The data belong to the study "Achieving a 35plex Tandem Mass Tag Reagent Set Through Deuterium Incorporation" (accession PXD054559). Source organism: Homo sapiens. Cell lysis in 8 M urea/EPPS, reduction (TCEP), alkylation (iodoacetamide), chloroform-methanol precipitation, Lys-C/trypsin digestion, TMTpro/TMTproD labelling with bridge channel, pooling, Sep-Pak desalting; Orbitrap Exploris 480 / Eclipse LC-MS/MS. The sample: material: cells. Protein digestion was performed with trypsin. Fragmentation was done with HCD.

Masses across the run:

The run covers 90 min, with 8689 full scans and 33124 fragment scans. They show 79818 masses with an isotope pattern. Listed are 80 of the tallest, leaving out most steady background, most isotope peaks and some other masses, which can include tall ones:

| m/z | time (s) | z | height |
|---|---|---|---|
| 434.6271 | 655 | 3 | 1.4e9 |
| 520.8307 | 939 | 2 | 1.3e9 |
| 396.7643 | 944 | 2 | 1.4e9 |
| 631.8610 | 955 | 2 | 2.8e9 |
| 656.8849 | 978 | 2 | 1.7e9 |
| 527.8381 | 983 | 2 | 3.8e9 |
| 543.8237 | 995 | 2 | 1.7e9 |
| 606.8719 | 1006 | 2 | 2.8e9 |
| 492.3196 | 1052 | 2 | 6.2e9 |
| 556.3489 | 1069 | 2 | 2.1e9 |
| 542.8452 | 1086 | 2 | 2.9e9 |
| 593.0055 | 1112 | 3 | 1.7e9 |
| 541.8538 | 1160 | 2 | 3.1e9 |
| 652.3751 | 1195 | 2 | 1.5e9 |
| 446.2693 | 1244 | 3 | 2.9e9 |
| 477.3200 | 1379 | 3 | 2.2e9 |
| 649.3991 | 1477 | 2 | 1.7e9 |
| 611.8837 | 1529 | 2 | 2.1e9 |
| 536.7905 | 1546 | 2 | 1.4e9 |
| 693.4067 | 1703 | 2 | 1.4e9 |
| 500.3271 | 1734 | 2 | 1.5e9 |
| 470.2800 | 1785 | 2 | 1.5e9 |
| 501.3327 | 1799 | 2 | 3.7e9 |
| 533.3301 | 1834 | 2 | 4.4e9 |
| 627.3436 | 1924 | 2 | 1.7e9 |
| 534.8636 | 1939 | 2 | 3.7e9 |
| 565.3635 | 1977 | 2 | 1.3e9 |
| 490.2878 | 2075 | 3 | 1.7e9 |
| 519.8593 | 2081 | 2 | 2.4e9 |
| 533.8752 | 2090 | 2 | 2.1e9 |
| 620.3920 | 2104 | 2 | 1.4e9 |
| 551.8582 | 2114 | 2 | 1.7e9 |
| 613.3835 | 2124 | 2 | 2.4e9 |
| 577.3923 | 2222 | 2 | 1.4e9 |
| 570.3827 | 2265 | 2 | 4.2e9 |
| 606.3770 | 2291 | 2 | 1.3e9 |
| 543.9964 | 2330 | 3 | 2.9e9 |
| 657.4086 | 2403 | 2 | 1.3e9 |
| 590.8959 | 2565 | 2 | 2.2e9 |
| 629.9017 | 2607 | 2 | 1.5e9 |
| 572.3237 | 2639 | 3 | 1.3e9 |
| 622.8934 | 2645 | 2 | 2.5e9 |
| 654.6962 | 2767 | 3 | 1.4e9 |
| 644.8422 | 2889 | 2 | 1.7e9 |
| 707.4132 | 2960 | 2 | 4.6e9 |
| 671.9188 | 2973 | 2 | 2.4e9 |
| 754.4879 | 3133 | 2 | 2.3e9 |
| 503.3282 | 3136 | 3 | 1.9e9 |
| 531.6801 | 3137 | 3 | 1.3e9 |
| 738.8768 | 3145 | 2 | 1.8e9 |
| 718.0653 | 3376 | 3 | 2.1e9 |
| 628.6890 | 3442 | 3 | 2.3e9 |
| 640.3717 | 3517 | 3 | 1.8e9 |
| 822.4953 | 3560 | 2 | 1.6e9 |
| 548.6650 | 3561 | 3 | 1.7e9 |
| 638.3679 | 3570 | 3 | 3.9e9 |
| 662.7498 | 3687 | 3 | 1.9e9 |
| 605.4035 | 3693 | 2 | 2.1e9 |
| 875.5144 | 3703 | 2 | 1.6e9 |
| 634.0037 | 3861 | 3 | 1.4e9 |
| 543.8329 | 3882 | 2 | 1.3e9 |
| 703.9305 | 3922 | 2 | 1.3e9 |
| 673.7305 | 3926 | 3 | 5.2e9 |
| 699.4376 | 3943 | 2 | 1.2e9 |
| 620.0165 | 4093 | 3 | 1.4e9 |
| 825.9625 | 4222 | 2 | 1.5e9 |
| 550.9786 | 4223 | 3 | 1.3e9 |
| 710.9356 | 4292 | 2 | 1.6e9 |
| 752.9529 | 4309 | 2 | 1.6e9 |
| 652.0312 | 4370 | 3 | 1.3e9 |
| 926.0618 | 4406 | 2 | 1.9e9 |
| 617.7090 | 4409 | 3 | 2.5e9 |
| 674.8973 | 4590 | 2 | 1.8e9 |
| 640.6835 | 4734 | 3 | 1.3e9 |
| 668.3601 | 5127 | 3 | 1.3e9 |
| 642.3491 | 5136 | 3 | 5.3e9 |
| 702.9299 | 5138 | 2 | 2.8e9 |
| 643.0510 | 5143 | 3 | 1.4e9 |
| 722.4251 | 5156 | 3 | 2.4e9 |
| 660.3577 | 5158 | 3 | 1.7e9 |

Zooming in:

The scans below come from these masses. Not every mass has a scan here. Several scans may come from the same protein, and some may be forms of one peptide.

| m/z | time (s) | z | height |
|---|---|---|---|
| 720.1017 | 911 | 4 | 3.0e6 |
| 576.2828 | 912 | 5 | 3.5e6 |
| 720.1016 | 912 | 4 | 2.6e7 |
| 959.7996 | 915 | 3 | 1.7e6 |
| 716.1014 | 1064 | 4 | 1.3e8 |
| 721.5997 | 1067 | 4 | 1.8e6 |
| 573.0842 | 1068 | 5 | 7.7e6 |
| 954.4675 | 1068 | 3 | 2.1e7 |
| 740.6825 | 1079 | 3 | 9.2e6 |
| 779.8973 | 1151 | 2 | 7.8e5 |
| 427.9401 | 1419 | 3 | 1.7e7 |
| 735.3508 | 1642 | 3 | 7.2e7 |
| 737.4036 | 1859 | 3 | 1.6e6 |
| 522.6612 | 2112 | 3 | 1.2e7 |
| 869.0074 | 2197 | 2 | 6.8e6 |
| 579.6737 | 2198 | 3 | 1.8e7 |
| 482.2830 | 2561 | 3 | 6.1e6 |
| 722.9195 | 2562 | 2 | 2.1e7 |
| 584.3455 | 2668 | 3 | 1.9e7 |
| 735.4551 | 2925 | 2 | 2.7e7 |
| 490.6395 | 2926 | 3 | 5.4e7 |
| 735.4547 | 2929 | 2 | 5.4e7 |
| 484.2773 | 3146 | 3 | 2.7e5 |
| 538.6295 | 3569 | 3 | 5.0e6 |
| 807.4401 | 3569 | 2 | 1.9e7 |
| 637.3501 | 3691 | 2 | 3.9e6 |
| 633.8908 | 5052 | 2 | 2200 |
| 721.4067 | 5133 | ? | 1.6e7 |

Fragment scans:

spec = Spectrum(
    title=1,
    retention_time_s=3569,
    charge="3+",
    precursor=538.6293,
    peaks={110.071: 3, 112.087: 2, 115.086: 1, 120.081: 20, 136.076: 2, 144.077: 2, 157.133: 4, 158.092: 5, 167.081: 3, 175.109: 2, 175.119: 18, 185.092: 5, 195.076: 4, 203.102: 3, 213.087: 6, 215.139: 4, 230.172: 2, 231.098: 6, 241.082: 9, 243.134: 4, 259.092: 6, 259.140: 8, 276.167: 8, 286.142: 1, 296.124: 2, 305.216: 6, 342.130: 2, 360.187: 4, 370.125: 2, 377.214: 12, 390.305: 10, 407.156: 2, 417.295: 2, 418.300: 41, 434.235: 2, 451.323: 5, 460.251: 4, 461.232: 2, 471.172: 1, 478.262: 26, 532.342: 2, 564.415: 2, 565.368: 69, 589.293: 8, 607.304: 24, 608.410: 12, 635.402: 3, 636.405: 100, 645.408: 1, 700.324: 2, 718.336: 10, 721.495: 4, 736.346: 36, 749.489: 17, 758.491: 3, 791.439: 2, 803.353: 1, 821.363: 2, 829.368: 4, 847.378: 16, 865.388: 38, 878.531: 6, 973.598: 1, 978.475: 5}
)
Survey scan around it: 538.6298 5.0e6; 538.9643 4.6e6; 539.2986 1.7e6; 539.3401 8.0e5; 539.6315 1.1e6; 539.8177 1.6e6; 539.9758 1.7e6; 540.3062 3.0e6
Interpretation: [TMTpro]-LFAIEEETTTR
Match probability: 99%
From: Serine/threonine-protein kinase TBK1 (TBK1, Q9UHD2)
Annotation:
- imm(R-NH3), 112.087
- imm(F), 120.081
- y1-NH3, 158.092
- int TT-CO, 175.109
- y1, 175.119
- int TT-H2O, 185.092
- int TT, 203.102
- int ET-H2O, 213.087
- int IE-CO, 215.139
- int ET, 231.098
- int EE-H2O, 241.082
- int IE, 243.134
- int EE, 259.092
- y2-NH3, 259.140
- y2, 276.167
- intact tag, 305.216
- y3-NH3, 360.187
- y3, 377.214
- a1, 390.305
- b1, 418.300
- y4-H2O, 460.251
- y4-NH3, 461.232
- y4, 478.262
- b2, 565.368
- y5-H2O, 589.293
- y5, 607.304
- a3, 608.410
- b3, 636.405
- y6-H2O, 718.336
- a4, 721.495
- y6, 736.346
- b4, 749.489
- y7-H2O, 847.378
- y7, 865.388
- b5, 878.531
- y8, 978.475

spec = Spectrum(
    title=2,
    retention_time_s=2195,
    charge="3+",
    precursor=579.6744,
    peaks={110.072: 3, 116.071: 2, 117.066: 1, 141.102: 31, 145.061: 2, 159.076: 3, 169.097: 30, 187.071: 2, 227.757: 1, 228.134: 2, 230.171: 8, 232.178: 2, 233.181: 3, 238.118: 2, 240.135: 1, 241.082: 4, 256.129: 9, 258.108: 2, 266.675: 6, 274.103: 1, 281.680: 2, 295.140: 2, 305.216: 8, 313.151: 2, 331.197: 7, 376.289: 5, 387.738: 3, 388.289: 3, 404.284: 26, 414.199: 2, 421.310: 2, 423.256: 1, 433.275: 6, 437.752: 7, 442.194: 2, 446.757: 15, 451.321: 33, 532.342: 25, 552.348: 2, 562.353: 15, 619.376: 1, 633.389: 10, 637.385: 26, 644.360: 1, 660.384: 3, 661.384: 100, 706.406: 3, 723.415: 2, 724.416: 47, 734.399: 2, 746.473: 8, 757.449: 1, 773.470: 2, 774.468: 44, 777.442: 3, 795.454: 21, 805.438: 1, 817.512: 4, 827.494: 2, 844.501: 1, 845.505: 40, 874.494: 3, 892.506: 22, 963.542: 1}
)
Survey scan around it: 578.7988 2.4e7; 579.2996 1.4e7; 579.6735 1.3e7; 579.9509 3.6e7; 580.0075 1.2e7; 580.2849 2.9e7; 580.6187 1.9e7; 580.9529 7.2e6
Interpretation: [TMTpro]-VQELAPASGEK[TMTpro]
Match probability: 99%
From: Genetic suppressor element 1 (GSE1, Q14687)
Annotation:
- int SG-CO, 117.066
- int AP-CO, 141.102
- int SG, 145.061
- int AS, 159.076
- int AP, 169.097
- int GE, 187.071
- int PAS-H2O, 238.118
- int APA, 240.135
- int PAS, 256.129
- int QE, 258.108
- int SGE, 274.103
- y2-H2O^2, 281.680
- intact tag, 305.216
- int PASG, 313.151
- a1, 376.289
- b1, 404.284
- y6-H2O^2, 437.752
- int PASGE, 442.194
- y6^2, 446.757
- y1, 451.321
- b2, 532.342
- y2-H2O, 562.353
- y3-H2O, 619.376
- a3, 633.389
- y3, 637.385
- b3-NH3, 644.360
- b3, 661.384
- y4-H2O, 706.406
- y4, 724.416
- a4, 746.473
- b4-NH3, 757.449
- b4, 774.468
- y5-H2O, 777.442
- y5, 795.454
- a5, 817.512
- b5-H2O, 827.494
- b5, 845.505
- y6-H2O, 874.494
- y6, 892.506
- y7, 963.542

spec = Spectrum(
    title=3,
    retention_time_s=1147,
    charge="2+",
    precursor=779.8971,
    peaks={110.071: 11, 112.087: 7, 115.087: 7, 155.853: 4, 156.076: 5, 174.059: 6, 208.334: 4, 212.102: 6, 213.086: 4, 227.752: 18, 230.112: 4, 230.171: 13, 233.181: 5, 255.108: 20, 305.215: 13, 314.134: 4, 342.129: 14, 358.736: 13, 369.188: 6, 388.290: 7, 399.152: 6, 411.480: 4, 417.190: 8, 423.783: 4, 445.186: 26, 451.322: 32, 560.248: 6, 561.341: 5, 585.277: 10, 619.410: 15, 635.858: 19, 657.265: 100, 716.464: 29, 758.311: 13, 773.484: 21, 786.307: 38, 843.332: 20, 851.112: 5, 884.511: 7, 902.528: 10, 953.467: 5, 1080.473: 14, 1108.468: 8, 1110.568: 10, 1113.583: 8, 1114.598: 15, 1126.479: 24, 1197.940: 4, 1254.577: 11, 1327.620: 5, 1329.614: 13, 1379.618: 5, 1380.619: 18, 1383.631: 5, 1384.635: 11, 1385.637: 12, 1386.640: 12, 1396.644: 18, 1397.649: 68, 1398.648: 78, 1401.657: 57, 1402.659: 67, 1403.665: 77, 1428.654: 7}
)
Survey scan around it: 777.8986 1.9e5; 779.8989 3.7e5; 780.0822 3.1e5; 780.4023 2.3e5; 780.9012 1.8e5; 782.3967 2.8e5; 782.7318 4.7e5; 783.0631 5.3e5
Interpretation: [Acetyl]-MDRPDEGPPAK[TMTpro]
Match probability: 99%
From: Testis-specific Y-encoded-like protein 2 (TSPYL2, Q9H2G4)
Annotation:
- imm(R-NH3), 112.087
- b1, 174.059
- intact tag, 305.215
- int PDE, 342.129
- int DRP, 369.188
- int PDEG, 399.152
- a3, 417.190
- b3, 445.186
- y1, 451.322
- y3, 619.410
- y9^2, 635.858
- b5, 657.265
- y4, 716.464
- a6, 758.311
- y5, 773.484
- b6, 786.307
- b7, 843.332
- y6-H2O, 884.511
- y6, 902.528
- a10, 1080.473
- b10, 1108.468
- y8, 1114.598

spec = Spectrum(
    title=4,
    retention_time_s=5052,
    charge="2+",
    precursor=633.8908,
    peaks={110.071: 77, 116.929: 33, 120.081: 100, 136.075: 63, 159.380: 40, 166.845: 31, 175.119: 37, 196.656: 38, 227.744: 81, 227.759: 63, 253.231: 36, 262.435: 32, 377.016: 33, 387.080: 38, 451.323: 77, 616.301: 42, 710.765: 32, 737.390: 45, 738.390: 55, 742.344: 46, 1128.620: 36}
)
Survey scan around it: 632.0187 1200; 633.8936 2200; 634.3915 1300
Interpretation: not identified

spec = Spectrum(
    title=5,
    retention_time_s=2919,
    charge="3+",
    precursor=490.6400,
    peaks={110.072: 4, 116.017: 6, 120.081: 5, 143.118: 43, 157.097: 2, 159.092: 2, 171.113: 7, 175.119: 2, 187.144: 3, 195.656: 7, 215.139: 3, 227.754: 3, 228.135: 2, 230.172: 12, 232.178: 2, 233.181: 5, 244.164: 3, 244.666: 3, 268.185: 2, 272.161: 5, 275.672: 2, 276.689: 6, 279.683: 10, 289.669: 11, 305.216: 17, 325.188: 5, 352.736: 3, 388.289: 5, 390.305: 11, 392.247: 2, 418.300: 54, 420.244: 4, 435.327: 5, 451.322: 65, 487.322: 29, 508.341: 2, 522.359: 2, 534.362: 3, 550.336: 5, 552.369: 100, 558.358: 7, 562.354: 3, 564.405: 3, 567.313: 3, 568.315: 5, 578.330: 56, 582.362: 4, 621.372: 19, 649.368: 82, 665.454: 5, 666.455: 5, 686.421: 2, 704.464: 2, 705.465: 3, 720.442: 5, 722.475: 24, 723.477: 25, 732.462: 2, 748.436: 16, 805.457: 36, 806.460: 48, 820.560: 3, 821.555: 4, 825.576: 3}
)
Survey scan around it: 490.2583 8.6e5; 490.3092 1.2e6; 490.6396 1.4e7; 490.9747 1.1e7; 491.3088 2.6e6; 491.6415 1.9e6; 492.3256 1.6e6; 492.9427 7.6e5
Interpretation: [TMTpro]-IC[Carbamidomethyl]AVGITK[TMTpro]
Match probability: 99%
From: Exportin-2 (CSE1L, P55060)
Annotation:
- int AV-CO, 143.118
- int VG, 157.097
- int AV, 171.113
- int IT-CO, 187.144
- int IT, 215.139
- int AVG, 228.135
- int GIT, 272.161
- y2^2, 276.689
- intact tag, 305.216
- y4-H2O^2, 352.736
- a1, 390.305
- b1, 418.300
- y1, 451.322
- y2-H2O, 534.362
- a2, 550.336
- y2, 552.369
- b2, 578.330
- a3, 621.372
- b3, 649.368
- y3, 665.454
- y4-H2O, 704.464
- a4, 720.442
- y4, 722.475
- b4, 748.436
- b5, 805.457

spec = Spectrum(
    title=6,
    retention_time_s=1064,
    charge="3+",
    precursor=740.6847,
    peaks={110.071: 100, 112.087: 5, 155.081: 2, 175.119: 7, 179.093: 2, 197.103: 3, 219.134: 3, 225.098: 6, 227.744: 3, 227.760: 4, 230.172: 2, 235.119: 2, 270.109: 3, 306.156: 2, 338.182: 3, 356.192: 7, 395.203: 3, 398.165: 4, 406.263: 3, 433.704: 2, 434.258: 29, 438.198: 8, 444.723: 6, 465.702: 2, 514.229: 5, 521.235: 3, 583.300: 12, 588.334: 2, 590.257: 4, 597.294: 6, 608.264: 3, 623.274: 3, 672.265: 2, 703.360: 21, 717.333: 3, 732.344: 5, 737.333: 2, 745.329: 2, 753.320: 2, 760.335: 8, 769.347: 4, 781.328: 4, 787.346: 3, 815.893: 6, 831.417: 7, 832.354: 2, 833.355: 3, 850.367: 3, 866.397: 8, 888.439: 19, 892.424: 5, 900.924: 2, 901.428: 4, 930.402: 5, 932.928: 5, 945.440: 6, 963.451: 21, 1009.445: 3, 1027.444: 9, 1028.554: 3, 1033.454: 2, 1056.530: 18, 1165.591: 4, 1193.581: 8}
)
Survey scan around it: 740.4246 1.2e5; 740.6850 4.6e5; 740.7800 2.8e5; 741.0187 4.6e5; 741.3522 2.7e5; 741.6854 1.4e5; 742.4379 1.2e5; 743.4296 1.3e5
Interpretation: [TMTpro]-EPGDQGPAHPPGADM[Oxidation]SHSL
Match probability: 99%
From: Small ribosomal subunit protein uS2m (MRPS2, Q9Y399)
Annotation:
- imm(H), 110.071
- int PG, 155.081
- int SH-CO, 197.103
- y2, 219.134
- int SH, 225.098
- int HP, 235.119
- int PGD, 270.109
- int PAH, 306.156
- y3-H2O, 338.182
- y3, 356.192
- int PGDQ, 398.165
- a1, 406.263
- y9-CH4SO^2, 433.704
- b1, 434.258
- int PPGAD, 438.198
- y9^2, 465.702
- y10^2, 514.229
- b3, 588.334
- y5, 590.257
- b9^2, 597.294
- b4, 703.360
- y8-CH4SO, 769.347
- b14^2, 815.893
- b5, 831.417
- y8, 833.355
- y9-CH4SO, 866.397
- b6, 888.439
- y9, 930.402
- b16^2, 932.928
- y10-CH4SO, 963.451
- y10-H2O, 1009.445
- y10, 1027.444
- b8, 1056.530
- a9, 1165.591
- b9, 1193.581

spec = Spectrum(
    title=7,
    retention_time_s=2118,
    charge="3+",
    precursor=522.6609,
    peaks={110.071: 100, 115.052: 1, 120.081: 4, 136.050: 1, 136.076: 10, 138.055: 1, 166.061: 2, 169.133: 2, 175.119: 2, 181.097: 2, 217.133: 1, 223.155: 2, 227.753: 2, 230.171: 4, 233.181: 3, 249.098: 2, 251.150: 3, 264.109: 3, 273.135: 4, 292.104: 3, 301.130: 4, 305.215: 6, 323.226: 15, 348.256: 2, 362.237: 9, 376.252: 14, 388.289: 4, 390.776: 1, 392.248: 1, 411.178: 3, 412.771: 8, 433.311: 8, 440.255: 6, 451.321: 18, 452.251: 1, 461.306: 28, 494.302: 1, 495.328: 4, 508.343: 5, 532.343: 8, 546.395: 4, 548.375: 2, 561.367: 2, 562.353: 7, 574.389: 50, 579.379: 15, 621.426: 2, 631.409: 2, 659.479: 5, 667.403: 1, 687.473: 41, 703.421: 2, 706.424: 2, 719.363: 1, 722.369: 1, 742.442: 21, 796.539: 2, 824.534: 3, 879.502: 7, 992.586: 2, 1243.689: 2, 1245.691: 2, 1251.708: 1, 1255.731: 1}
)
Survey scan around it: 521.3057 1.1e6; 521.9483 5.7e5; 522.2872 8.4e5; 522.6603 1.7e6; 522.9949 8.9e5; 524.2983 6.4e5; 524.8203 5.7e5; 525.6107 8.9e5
Interpretation: [TMTpro]-GVLIHYQK[TMTpro]
Match probability: 99%
From: Zinc finger protein 462 (ZNF462, Q96JM2)
Annotation:
- imm(H), 110.071
- imm(Y), 136.076
- int IH-CO, 223.155
- int IH, 251.150
- int HY-CO, 273.135
- int HY, 301.130
- intact tag, 305.215
- b1, 362.237
- b5^2, 412.771
- a2, 433.311
- y4^2, 440.255
- y1, 451.321
- b2, 461.306
- b6^2, 494.302
- a3, 546.395
- y2-H2O, 561.367
- y2-NH3, 562.353
- b3, 574.389
- y2, 579.379
- a4, 659.479
- b4, 687.473
- y3, 742.442
- a5, 796.539
- b5, 824.534
- y4, 879.502
- y5, 992.586

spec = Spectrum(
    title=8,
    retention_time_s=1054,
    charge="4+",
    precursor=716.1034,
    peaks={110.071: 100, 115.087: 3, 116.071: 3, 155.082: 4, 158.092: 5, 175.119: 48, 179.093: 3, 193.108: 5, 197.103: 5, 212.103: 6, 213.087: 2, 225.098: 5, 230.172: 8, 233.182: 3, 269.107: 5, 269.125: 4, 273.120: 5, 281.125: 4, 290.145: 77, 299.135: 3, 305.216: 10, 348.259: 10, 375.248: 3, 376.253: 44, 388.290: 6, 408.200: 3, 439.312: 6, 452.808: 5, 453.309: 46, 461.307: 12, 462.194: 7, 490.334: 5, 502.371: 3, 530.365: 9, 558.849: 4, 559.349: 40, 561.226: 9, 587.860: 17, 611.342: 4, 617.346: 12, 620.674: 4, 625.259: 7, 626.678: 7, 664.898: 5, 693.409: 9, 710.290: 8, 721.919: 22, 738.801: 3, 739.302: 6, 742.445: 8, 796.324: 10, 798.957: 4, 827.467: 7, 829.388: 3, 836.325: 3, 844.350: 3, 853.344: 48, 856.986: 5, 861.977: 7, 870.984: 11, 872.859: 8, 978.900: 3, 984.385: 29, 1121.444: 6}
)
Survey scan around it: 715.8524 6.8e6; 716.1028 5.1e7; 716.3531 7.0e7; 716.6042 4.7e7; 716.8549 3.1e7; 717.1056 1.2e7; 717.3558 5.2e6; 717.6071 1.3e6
Interpretation: [TMTpro]-APK[TMTpro]PDGPGGGPGGSHMGGNYGDDR
Match probability: 99%
From: RNA-binding protein FUS (FUS, P35637)
Annotation:
- imm(H), 110.071
- int GP, 155.082
- y1-NH3, 158.092
- y1, 175.119
- int SH-CO, 197.103
- int GPG, 212.103
- int PD, 213.087
- int SH, 225.098
- int HM, 269.107
- int GPGG, 269.125
- y2-NH3, 273.120
- y2, 290.145
- int PGGS, 299.135
- intact tag, 305.216
- a1, 348.259
- b1, 376.253
- b3^2, 453.309
- y4, 462.194
- int PK[TMTpro]-CO, 502.371
- int PK[TMTpro], 530.365
- b5^2, 559.349
- y10^2, 561.226
- b6^2, 587.860
- y5, 625.259
- b15^3, 626.678
- b8^2, 664.898
- b9^2, 693.409
- y14^2, 710.290
- b10^2, 721.919
- y15^2, 738.801
- y6, 739.302
- int PK[TMTpro]PD, 742.445
- y7, 796.324
- b12^2, 798.957
- b13^2, 827.467
- y23^3, 829.388
- y8-NH3, 836.325
- y18^2, 844.350
- y8, 853.344
- b14-H2O^2, 861.977
- b14^2, 870.984
- y19^2, 872.859
- y21^2, 978.900
- y9, 984.385
- y10, 1121.444

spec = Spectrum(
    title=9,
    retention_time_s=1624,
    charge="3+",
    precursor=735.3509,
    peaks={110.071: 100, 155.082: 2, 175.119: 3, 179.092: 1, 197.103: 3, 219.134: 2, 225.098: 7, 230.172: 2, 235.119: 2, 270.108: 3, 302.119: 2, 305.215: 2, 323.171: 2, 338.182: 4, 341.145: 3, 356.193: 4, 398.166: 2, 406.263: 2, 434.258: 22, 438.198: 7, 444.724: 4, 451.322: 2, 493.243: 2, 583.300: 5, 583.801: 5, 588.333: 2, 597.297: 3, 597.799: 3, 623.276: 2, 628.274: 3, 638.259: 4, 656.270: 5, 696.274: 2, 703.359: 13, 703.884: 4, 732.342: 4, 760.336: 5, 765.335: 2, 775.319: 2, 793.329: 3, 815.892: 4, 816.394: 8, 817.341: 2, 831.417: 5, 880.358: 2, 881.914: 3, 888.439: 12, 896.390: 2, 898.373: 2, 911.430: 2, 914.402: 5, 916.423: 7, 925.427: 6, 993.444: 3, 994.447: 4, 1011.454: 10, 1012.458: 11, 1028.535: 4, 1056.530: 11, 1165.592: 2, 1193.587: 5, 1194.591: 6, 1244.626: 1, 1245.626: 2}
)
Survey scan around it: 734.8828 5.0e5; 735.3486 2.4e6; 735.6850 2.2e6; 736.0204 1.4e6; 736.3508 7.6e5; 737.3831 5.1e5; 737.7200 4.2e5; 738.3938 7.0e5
Against scan 6, the neutral mass is about 16.00 Da lighter. Recurring here: that scan's b5, b6, b8, b9, b9^2, b14^2, y2 and y3. Shifted by that mass: scan 6's y9 to 914.402, y10 to 1011.454.
Interpretation: [TMTpro]-EPGDQGPAHPPGADMSHSL
Match probability: 99%
From: Small ribosomal subunit protein uS2m (MRPS2, Q9Y399)
Annotation:
- imm(H), 110.071
- int PG, 155.082
- int SH-CO, 197.103
- y2, 219.134
- int SH, 225.098
- int HP, 235.119
- int PGD, 270.108
- intact tag, 305.215
- int PPGA, 323.171
- y3-H2O, 338.182
- int PGAD, 341.145
- y3, 356.193
- int PGDQ, 398.166
- a1, 406.263
- b1, 434.258
- int PPGAD, 438.198
- b3, 588.333
- b9^2, 597.297
- b9^2 iso1, 597.799
- b4, 703.359
- y7, 760.336
- b14^2, 815.892
- b14^2 iso1, 816.394
- b5, 831.417
- b6, 888.439
- y9-H2O, 896.390
- y9, 914.402
- b16-NH3^2, 916.423
- y10, 1011.454
- y10 iso1, 1012.458
- a8, 1028.535
- b8, 1056.530
- a9, 1165.592
- b9, 1193.587
- b9 iso1, 1194.591

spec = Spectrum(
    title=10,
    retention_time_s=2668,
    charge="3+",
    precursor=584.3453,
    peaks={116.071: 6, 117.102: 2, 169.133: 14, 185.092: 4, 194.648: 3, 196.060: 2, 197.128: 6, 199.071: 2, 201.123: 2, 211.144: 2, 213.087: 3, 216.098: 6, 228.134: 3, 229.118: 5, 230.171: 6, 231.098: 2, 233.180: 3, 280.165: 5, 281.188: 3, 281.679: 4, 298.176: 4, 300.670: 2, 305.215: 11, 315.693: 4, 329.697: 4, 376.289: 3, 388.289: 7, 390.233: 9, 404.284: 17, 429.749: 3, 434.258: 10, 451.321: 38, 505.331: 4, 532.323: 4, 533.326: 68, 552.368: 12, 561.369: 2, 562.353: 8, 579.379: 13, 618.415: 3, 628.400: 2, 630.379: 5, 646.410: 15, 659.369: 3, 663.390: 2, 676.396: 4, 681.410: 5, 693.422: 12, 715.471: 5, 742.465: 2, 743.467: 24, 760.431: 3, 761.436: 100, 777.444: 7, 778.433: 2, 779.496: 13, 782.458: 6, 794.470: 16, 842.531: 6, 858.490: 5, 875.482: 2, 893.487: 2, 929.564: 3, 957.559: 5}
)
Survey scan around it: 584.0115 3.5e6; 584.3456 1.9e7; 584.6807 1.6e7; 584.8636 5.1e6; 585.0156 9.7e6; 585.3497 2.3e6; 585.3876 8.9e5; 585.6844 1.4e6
Interpretation: [TMTpro]-VEIDPVTNQK[TMTpro]
Match probability: 99%
From: Target of rapamycin complex 2 subunit MAPKAP1 (MAPKAP1, Q9BPZ7)
Annotation:
- int PV-CO, 169.133
- int DP-CO, 185.092
- int PV, 197.128
- int VT, 201.123
- int DP, 213.087
- int TN, 216.098
- int ID, 229.118
- int PVT-H2O, 280.165
- y2-NH3^2, 281.679
- int PVT, 298.176
- intact tag, 305.215
- a1, 376.289
- b1, 404.284
- y1, 451.321
- a2, 505.331
- b2, 533.326
- y2-H2O, 561.369
- y2-NH3, 562.353
- y2, 579.379
- a3, 618.415
- b3-H2O, 628.400
- b3, 646.410
- y3-NH3, 676.396
- y3, 693.422
- b4, 761.436
- y4-NH3, 777.444
- y4, 794.470
- b5, 858.490
- a6, 929.564
- b6, 957.559

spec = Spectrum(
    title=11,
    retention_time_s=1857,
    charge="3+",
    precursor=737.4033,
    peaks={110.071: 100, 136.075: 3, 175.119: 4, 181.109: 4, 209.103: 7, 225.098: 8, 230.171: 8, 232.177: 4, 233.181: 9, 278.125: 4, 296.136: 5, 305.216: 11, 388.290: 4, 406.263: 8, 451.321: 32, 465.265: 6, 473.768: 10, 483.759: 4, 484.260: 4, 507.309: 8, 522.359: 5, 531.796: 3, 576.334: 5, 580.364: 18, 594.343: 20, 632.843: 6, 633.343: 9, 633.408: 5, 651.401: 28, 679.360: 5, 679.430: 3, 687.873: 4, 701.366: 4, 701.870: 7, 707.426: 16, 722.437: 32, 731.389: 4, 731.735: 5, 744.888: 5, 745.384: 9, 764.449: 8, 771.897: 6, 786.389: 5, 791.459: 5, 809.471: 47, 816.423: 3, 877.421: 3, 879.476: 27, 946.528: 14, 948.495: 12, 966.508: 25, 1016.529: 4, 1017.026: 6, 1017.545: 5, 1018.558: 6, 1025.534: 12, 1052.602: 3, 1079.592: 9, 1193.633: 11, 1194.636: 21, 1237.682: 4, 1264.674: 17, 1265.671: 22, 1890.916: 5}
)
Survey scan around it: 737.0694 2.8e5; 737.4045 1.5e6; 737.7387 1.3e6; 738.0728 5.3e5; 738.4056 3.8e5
Interpretation: [TMTpro]-TTSLGDSLNAHSAAEK[TMTpro]
Match probability: 99%
From: Protein Shroom2 (SHROOM2, Q13796)
Annotation:
- imm(H), 110.071
- int AH-CO, 181.109
- int AH, 209.103
- int HS, 225.098
- int AHS-H2O, 278.125
- int AHS, 296.136
- intact tag, 305.216
- b1, 406.263
- y1, 451.321
- y6^2, 473.768
- b2, 507.309
- b3-H2O, 576.334
- y2, 580.364
- b3, 594.343
- y3, 651.401
- a4, 679.430
- b11^2, 701.366
- b4, 707.426
- y4, 722.437
- precursor-NH3^3, 731.735
- b12^2, 744.888
- b5, 764.449
- b13-NH3^2, 771.897
- y5-H2O, 791.459
- y5, 809.471
- b6, 879.476
- y6, 946.528
- b7-H2O, 948.495
- b7, 966.508
- b8, 1079.592
- b9, 1193.633
- b10, 1264.674
- b10 iso1, 1265.671

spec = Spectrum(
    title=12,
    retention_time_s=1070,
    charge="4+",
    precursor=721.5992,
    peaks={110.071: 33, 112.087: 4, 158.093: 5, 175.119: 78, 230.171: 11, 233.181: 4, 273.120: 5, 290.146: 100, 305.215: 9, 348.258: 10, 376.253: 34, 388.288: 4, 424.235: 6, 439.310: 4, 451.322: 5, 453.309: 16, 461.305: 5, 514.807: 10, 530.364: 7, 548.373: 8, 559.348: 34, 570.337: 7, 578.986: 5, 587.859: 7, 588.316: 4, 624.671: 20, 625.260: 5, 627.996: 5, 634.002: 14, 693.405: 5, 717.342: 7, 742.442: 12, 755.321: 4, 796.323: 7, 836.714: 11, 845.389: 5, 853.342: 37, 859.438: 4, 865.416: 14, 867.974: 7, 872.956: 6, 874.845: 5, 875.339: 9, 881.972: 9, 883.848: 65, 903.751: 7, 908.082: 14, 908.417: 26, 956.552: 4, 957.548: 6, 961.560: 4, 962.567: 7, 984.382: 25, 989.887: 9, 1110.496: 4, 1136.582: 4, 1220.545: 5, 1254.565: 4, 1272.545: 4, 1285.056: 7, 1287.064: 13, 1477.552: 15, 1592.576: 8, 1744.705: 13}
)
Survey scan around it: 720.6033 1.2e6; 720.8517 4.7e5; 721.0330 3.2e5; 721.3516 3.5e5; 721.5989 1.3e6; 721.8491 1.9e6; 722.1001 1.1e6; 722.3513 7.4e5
Interpretation: none found

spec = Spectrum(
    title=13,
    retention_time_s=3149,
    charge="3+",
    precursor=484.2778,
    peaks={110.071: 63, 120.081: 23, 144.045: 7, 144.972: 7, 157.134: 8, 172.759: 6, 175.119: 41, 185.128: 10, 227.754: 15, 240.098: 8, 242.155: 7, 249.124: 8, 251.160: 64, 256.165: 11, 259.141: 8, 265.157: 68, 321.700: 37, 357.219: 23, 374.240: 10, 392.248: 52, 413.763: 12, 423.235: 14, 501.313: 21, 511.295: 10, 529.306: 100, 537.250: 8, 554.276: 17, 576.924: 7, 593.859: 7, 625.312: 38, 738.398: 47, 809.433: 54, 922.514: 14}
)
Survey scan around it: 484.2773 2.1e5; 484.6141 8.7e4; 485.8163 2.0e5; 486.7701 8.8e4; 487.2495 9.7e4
Interpretation: [TMTpro]-SHLALAMFTR
Match probability: 99%
From: Zinc finger protein 462 (ZNF462, Q96JM2)
Annotation:
- imm(H), 110.071
- imm(F), 120.081
- int LA-CO, 157.134
- y1, 175.119
- int LA, 185.128
- int FT, 249.124
- int ALA, 256.165
- y2-NH3, 259.141
- b2^2, 265.157
- b3^2, 321.700
- b4^2, 357.219
- b1, 392.248
- b5^2, 413.763
- y3, 423.235
- a2, 501.313
- b2-H2O, 511.295
- b2, 529.306
- y4-NH3, 537.250
- y4, 554.276
- y5, 625.312
- y6, 738.398
- y7, 809.433
- y8, 922.514

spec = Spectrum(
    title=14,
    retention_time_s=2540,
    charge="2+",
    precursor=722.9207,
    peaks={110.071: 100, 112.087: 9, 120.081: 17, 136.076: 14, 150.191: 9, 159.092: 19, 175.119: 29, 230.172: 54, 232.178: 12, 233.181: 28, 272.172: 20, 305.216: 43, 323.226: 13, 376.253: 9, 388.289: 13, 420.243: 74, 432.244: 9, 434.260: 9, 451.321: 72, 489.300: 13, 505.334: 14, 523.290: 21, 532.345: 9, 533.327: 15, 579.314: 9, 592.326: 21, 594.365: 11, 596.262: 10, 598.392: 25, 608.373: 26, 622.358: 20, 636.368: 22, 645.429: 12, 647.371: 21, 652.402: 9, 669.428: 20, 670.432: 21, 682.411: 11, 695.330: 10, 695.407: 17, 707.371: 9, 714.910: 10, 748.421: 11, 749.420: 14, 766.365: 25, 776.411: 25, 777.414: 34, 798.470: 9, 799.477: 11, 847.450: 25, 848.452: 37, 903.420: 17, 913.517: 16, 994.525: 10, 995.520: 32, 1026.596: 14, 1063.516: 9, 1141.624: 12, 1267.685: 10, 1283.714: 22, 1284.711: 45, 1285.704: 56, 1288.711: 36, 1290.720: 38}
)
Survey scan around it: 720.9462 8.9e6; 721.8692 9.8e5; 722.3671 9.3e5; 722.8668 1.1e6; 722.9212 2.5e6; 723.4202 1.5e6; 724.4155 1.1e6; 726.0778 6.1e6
Interpretation: [TMTpro]-DINEAFK[TMTpro]
Match probability: 99%
From: Transcription factor E2-alpha (TCF3, P15923) (or a close relative)
Annotation:
- imm(F), 120.081
- intact tag, 305.216
- b1, 420.243
- y1, 451.321
- a2, 505.334
- b2, 533.327
- y2, 598.392
- b3, 647.371
- y3-NH3, 652.402
- y3, 669.428
- a4, 748.421
- b4, 776.411
- y4, 798.470
- b5, 847.450
- b6, 994.525

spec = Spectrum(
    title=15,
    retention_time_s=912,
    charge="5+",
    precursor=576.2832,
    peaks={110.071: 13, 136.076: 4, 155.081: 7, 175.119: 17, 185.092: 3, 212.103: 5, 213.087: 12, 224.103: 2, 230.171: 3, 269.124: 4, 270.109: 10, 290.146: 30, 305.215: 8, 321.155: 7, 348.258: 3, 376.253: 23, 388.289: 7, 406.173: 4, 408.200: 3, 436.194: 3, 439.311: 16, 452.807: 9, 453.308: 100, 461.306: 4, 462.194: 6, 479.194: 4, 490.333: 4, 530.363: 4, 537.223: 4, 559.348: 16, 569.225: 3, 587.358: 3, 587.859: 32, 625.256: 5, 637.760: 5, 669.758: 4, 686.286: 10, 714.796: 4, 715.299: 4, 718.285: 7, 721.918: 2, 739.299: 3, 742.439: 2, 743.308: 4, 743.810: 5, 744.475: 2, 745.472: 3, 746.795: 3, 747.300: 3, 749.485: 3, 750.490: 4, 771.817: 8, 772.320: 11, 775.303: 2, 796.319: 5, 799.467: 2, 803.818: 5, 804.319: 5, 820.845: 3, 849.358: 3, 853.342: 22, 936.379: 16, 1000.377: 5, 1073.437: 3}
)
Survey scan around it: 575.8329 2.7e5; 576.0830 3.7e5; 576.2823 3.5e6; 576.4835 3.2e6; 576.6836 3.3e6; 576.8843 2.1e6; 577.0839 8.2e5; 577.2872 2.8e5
Compared with scan 8, this peptide measures about 16.00 Da heavier. The peaks in common include that scan's b10^2, y1, y2, y4, y5, y6, y7 and y8. Shifted by that mass, divided by the ion's charge: scan 8's y9 to 1000.377, y10^2 to 569.225, y14^2 to 718.285, y15^2 to 746.795.
Interpretation: [TMTpro]-APK[TMTpro]PDGPGGGPGGSHM[Oxidation]GGNYGDDR
Match probability: 99%
From: RNA-binding protein FUS (FUS, P35637)
Annotation:
- imm(H), 110.071
- imm(Y), 136.076
- int GP, 155.081
- y1, 175.119
- int PD-CO, 185.092
- int GPG, 212.103
- int PD, 213.087
- int GPGG, 269.124
- int PDG, 270.109
- y2, 290.146
- intact tag, 305.215
- a1, 348.258
- b1, 376.253
- int PGGSH, 436.194
- b3^2, 453.308
- y4, 462.194
- y14^3, 479.194
- int PK[TMTpro], 530.363
- y10-CH4SO^2, 537.223
- b5^2, 559.348
- y10^2, 569.225
- b6^2, 587.859
- y5, 625.256
- y13-CH4SO^2, 637.760
- y13^2, 669.758
- y14-CH4SO^2, 686.286
- y15-CH4SO^2, 714.796
- y15-CH4SO^2 iso1, 715.299
- y14^2, 718.285
- b10^2, 721.918
- y6, 739.299
- int PK[TMTpro]PD, 742.439
- y16-CH4SO^2, 743.308
- y16-CH4SO^2 iso1, 743.810
- y15^2, 746.795
- y15^2 iso1, 747.300
- y17-CH4SO^2, 771.817
- y17-CH4SO^2 iso1, 772.320
- y16^2, 775.303
- y7, 796.319
- int PK[TMTpro]PDG, 799.467
- y17^2, 803.818
- y17^2 iso1, 804.319
- y8, 853.342
- y9-CH4SO, 936.379
- y9, 1000.377
- y10-CH4SO, 1073.437

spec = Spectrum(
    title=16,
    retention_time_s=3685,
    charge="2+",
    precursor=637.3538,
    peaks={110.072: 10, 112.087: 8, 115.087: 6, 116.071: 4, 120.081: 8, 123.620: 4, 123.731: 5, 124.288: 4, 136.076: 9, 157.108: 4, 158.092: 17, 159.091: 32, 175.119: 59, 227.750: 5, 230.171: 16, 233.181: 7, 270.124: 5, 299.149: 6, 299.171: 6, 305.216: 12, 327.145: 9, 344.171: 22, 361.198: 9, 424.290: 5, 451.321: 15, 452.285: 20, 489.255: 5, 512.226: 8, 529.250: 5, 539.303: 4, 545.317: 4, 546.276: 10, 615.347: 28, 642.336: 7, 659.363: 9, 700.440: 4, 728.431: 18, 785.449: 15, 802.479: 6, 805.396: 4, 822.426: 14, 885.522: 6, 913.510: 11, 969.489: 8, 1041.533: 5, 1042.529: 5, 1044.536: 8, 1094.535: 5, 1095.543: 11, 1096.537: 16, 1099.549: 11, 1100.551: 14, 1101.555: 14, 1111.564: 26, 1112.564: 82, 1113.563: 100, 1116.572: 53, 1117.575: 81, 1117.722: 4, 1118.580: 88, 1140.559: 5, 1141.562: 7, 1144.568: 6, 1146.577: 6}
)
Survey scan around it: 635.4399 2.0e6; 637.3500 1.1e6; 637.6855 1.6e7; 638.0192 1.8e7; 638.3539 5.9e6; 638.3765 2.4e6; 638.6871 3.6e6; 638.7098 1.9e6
Interpretation: [TMTpro]-FYLGQWR
Match probability: 99%
From: TM2 domain-containing protein 3 (TM2D3, Q9BRN9)
Annotation:
- imm(R-NH3), 112.087
- imm(F), 120.081
- imm(Y), 136.076
- y1-H2O, 157.108
- y1-NH3, 158.092
- imm(W), 159.091
- y1, 175.119
- int LGQ, 299.171
- intact tag, 305.216
- y2-NH3, 344.171
- y2, 361.198
- a1, 424.290
- b1, 452.285
- y3, 489.255
- y4-NH3, 529.250
- y4, 546.276
- b2, 615.347
- y5-NH3, 642.336
- y5, 659.363
- a3, 700.440
- b3, 728.431
- b4, 785.449
- y6-NH3, 805.396
- y6, 822.426
- a5, 885.522
- b5, 913.510

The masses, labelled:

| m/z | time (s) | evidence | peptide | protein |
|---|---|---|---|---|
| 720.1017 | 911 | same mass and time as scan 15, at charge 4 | [TMTpro]-APK[TMTpro]PDGPGGGPGGSHM[Oxidation]GGNYGDDR | FUS |
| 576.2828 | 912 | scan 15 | [TMTpro]-APK[TMTpro]PDGPGGGPGGSHM[Oxidation]GGNYGDDR | FUS |
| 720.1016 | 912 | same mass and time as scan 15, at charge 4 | [TMTpro]-APK[TMTpro]PDGPGGGPGGSHM[Oxidation]GGNYGDDR | FUS |
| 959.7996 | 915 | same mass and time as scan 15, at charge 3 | [TMTpro]-APK[TMTpro]PDGPGGGPGGSHM[Oxidation]GGNYGDDR | FUS |
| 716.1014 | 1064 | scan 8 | [TMTpro]-APK[TMTpro]PDGPGGGPGGSHMGGNYGDDR | FUS |
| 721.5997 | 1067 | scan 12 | unknown | - |
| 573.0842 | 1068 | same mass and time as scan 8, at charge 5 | [TMTpro]-APK[TMTpro]PDGPGGGPGGSHMGGNYGDDR | FUS |
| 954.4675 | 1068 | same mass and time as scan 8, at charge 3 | [TMTpro]-APK[TMTpro]PDGPGGGPGGSHMGGNYGDDR | FUS |
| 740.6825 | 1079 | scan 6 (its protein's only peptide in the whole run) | [TMTpro]-EPGDQGPAHPPGADM[Oxidation]SHSL | MRPS2 (rests on one peptide) |
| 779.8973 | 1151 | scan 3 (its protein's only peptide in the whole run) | [Acetyl]-MDRPDEGPPAK[TMTpro] | TSPYL2 (rests on one peptide) |
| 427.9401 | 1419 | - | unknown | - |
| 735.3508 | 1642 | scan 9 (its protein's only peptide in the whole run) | [TMTpro]-EPGDQGPAHPPGADMSHSL | MRPS2 (rests on one peptide) |
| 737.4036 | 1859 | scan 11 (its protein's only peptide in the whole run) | [TMTpro]-TTSLGDSLNAHSAAEK[TMTpro] | SHROOM2 (rests on one peptide) |
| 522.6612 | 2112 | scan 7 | [TMTpro]-GVLIHYQK[TMTpro] | ZNF462 |
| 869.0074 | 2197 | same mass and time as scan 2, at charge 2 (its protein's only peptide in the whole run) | [TMTpro]-VQELAPASGEK[TMTpro] | GSE1 (rests on one peptide) |
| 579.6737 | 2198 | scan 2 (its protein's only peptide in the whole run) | [TMTpro]-VQELAPASGEK[TMTpro] | GSE1 (rests on one peptide) |
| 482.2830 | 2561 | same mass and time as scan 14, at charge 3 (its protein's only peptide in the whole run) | [TMTpro]-DINEAFK[TMTpro] | TCF3 (or a close relative) (rests on one peptide) |
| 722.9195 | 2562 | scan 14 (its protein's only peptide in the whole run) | [TMTpro]-DINEAFK[TMTpro] | TCF3 (or a close relative) (rests on one peptide) |
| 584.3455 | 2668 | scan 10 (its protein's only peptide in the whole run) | [TMTpro]-VEIDPVTNQK[TMTpro] | MAPKAP1 (rests on one peptide) |
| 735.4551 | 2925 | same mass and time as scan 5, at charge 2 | [TMTpro]-IC[Carbamidomethyl]AVGITK[TMTpro] | CSE1L |
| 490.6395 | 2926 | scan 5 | [TMTpro]-IC[Carbamidomethyl]AVGITK[TMTpro] | CSE1L |
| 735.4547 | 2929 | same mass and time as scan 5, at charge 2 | [TMTpro]-IC[Carbamidomethyl]AVGITK[TMTpro] | CSE1L |
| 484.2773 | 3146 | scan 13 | [TMTpro]-SHLALAMFTR | ZNF462 |
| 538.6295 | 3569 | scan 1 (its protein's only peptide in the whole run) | [TMTpro]-LFAIEEETTTR | TBK1 (rests on one peptide) |
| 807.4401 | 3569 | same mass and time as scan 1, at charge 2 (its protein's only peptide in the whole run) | [TMTpro]-LFAIEEETTTR | TBK1 (rests on one peptide) |
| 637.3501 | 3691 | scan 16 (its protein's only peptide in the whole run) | [TMTpro]-FYLGQWR | TM2D3 (rests on one peptide) |
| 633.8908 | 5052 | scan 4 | unknown | - |
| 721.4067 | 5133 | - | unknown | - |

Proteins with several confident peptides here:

- Scans 7 and 13: 2 peptides of Zinc finger protein 462 (ZNF462, Q96JM2). These scans cover residues 1207-1214 and 2012-2021 of its 2506 residues.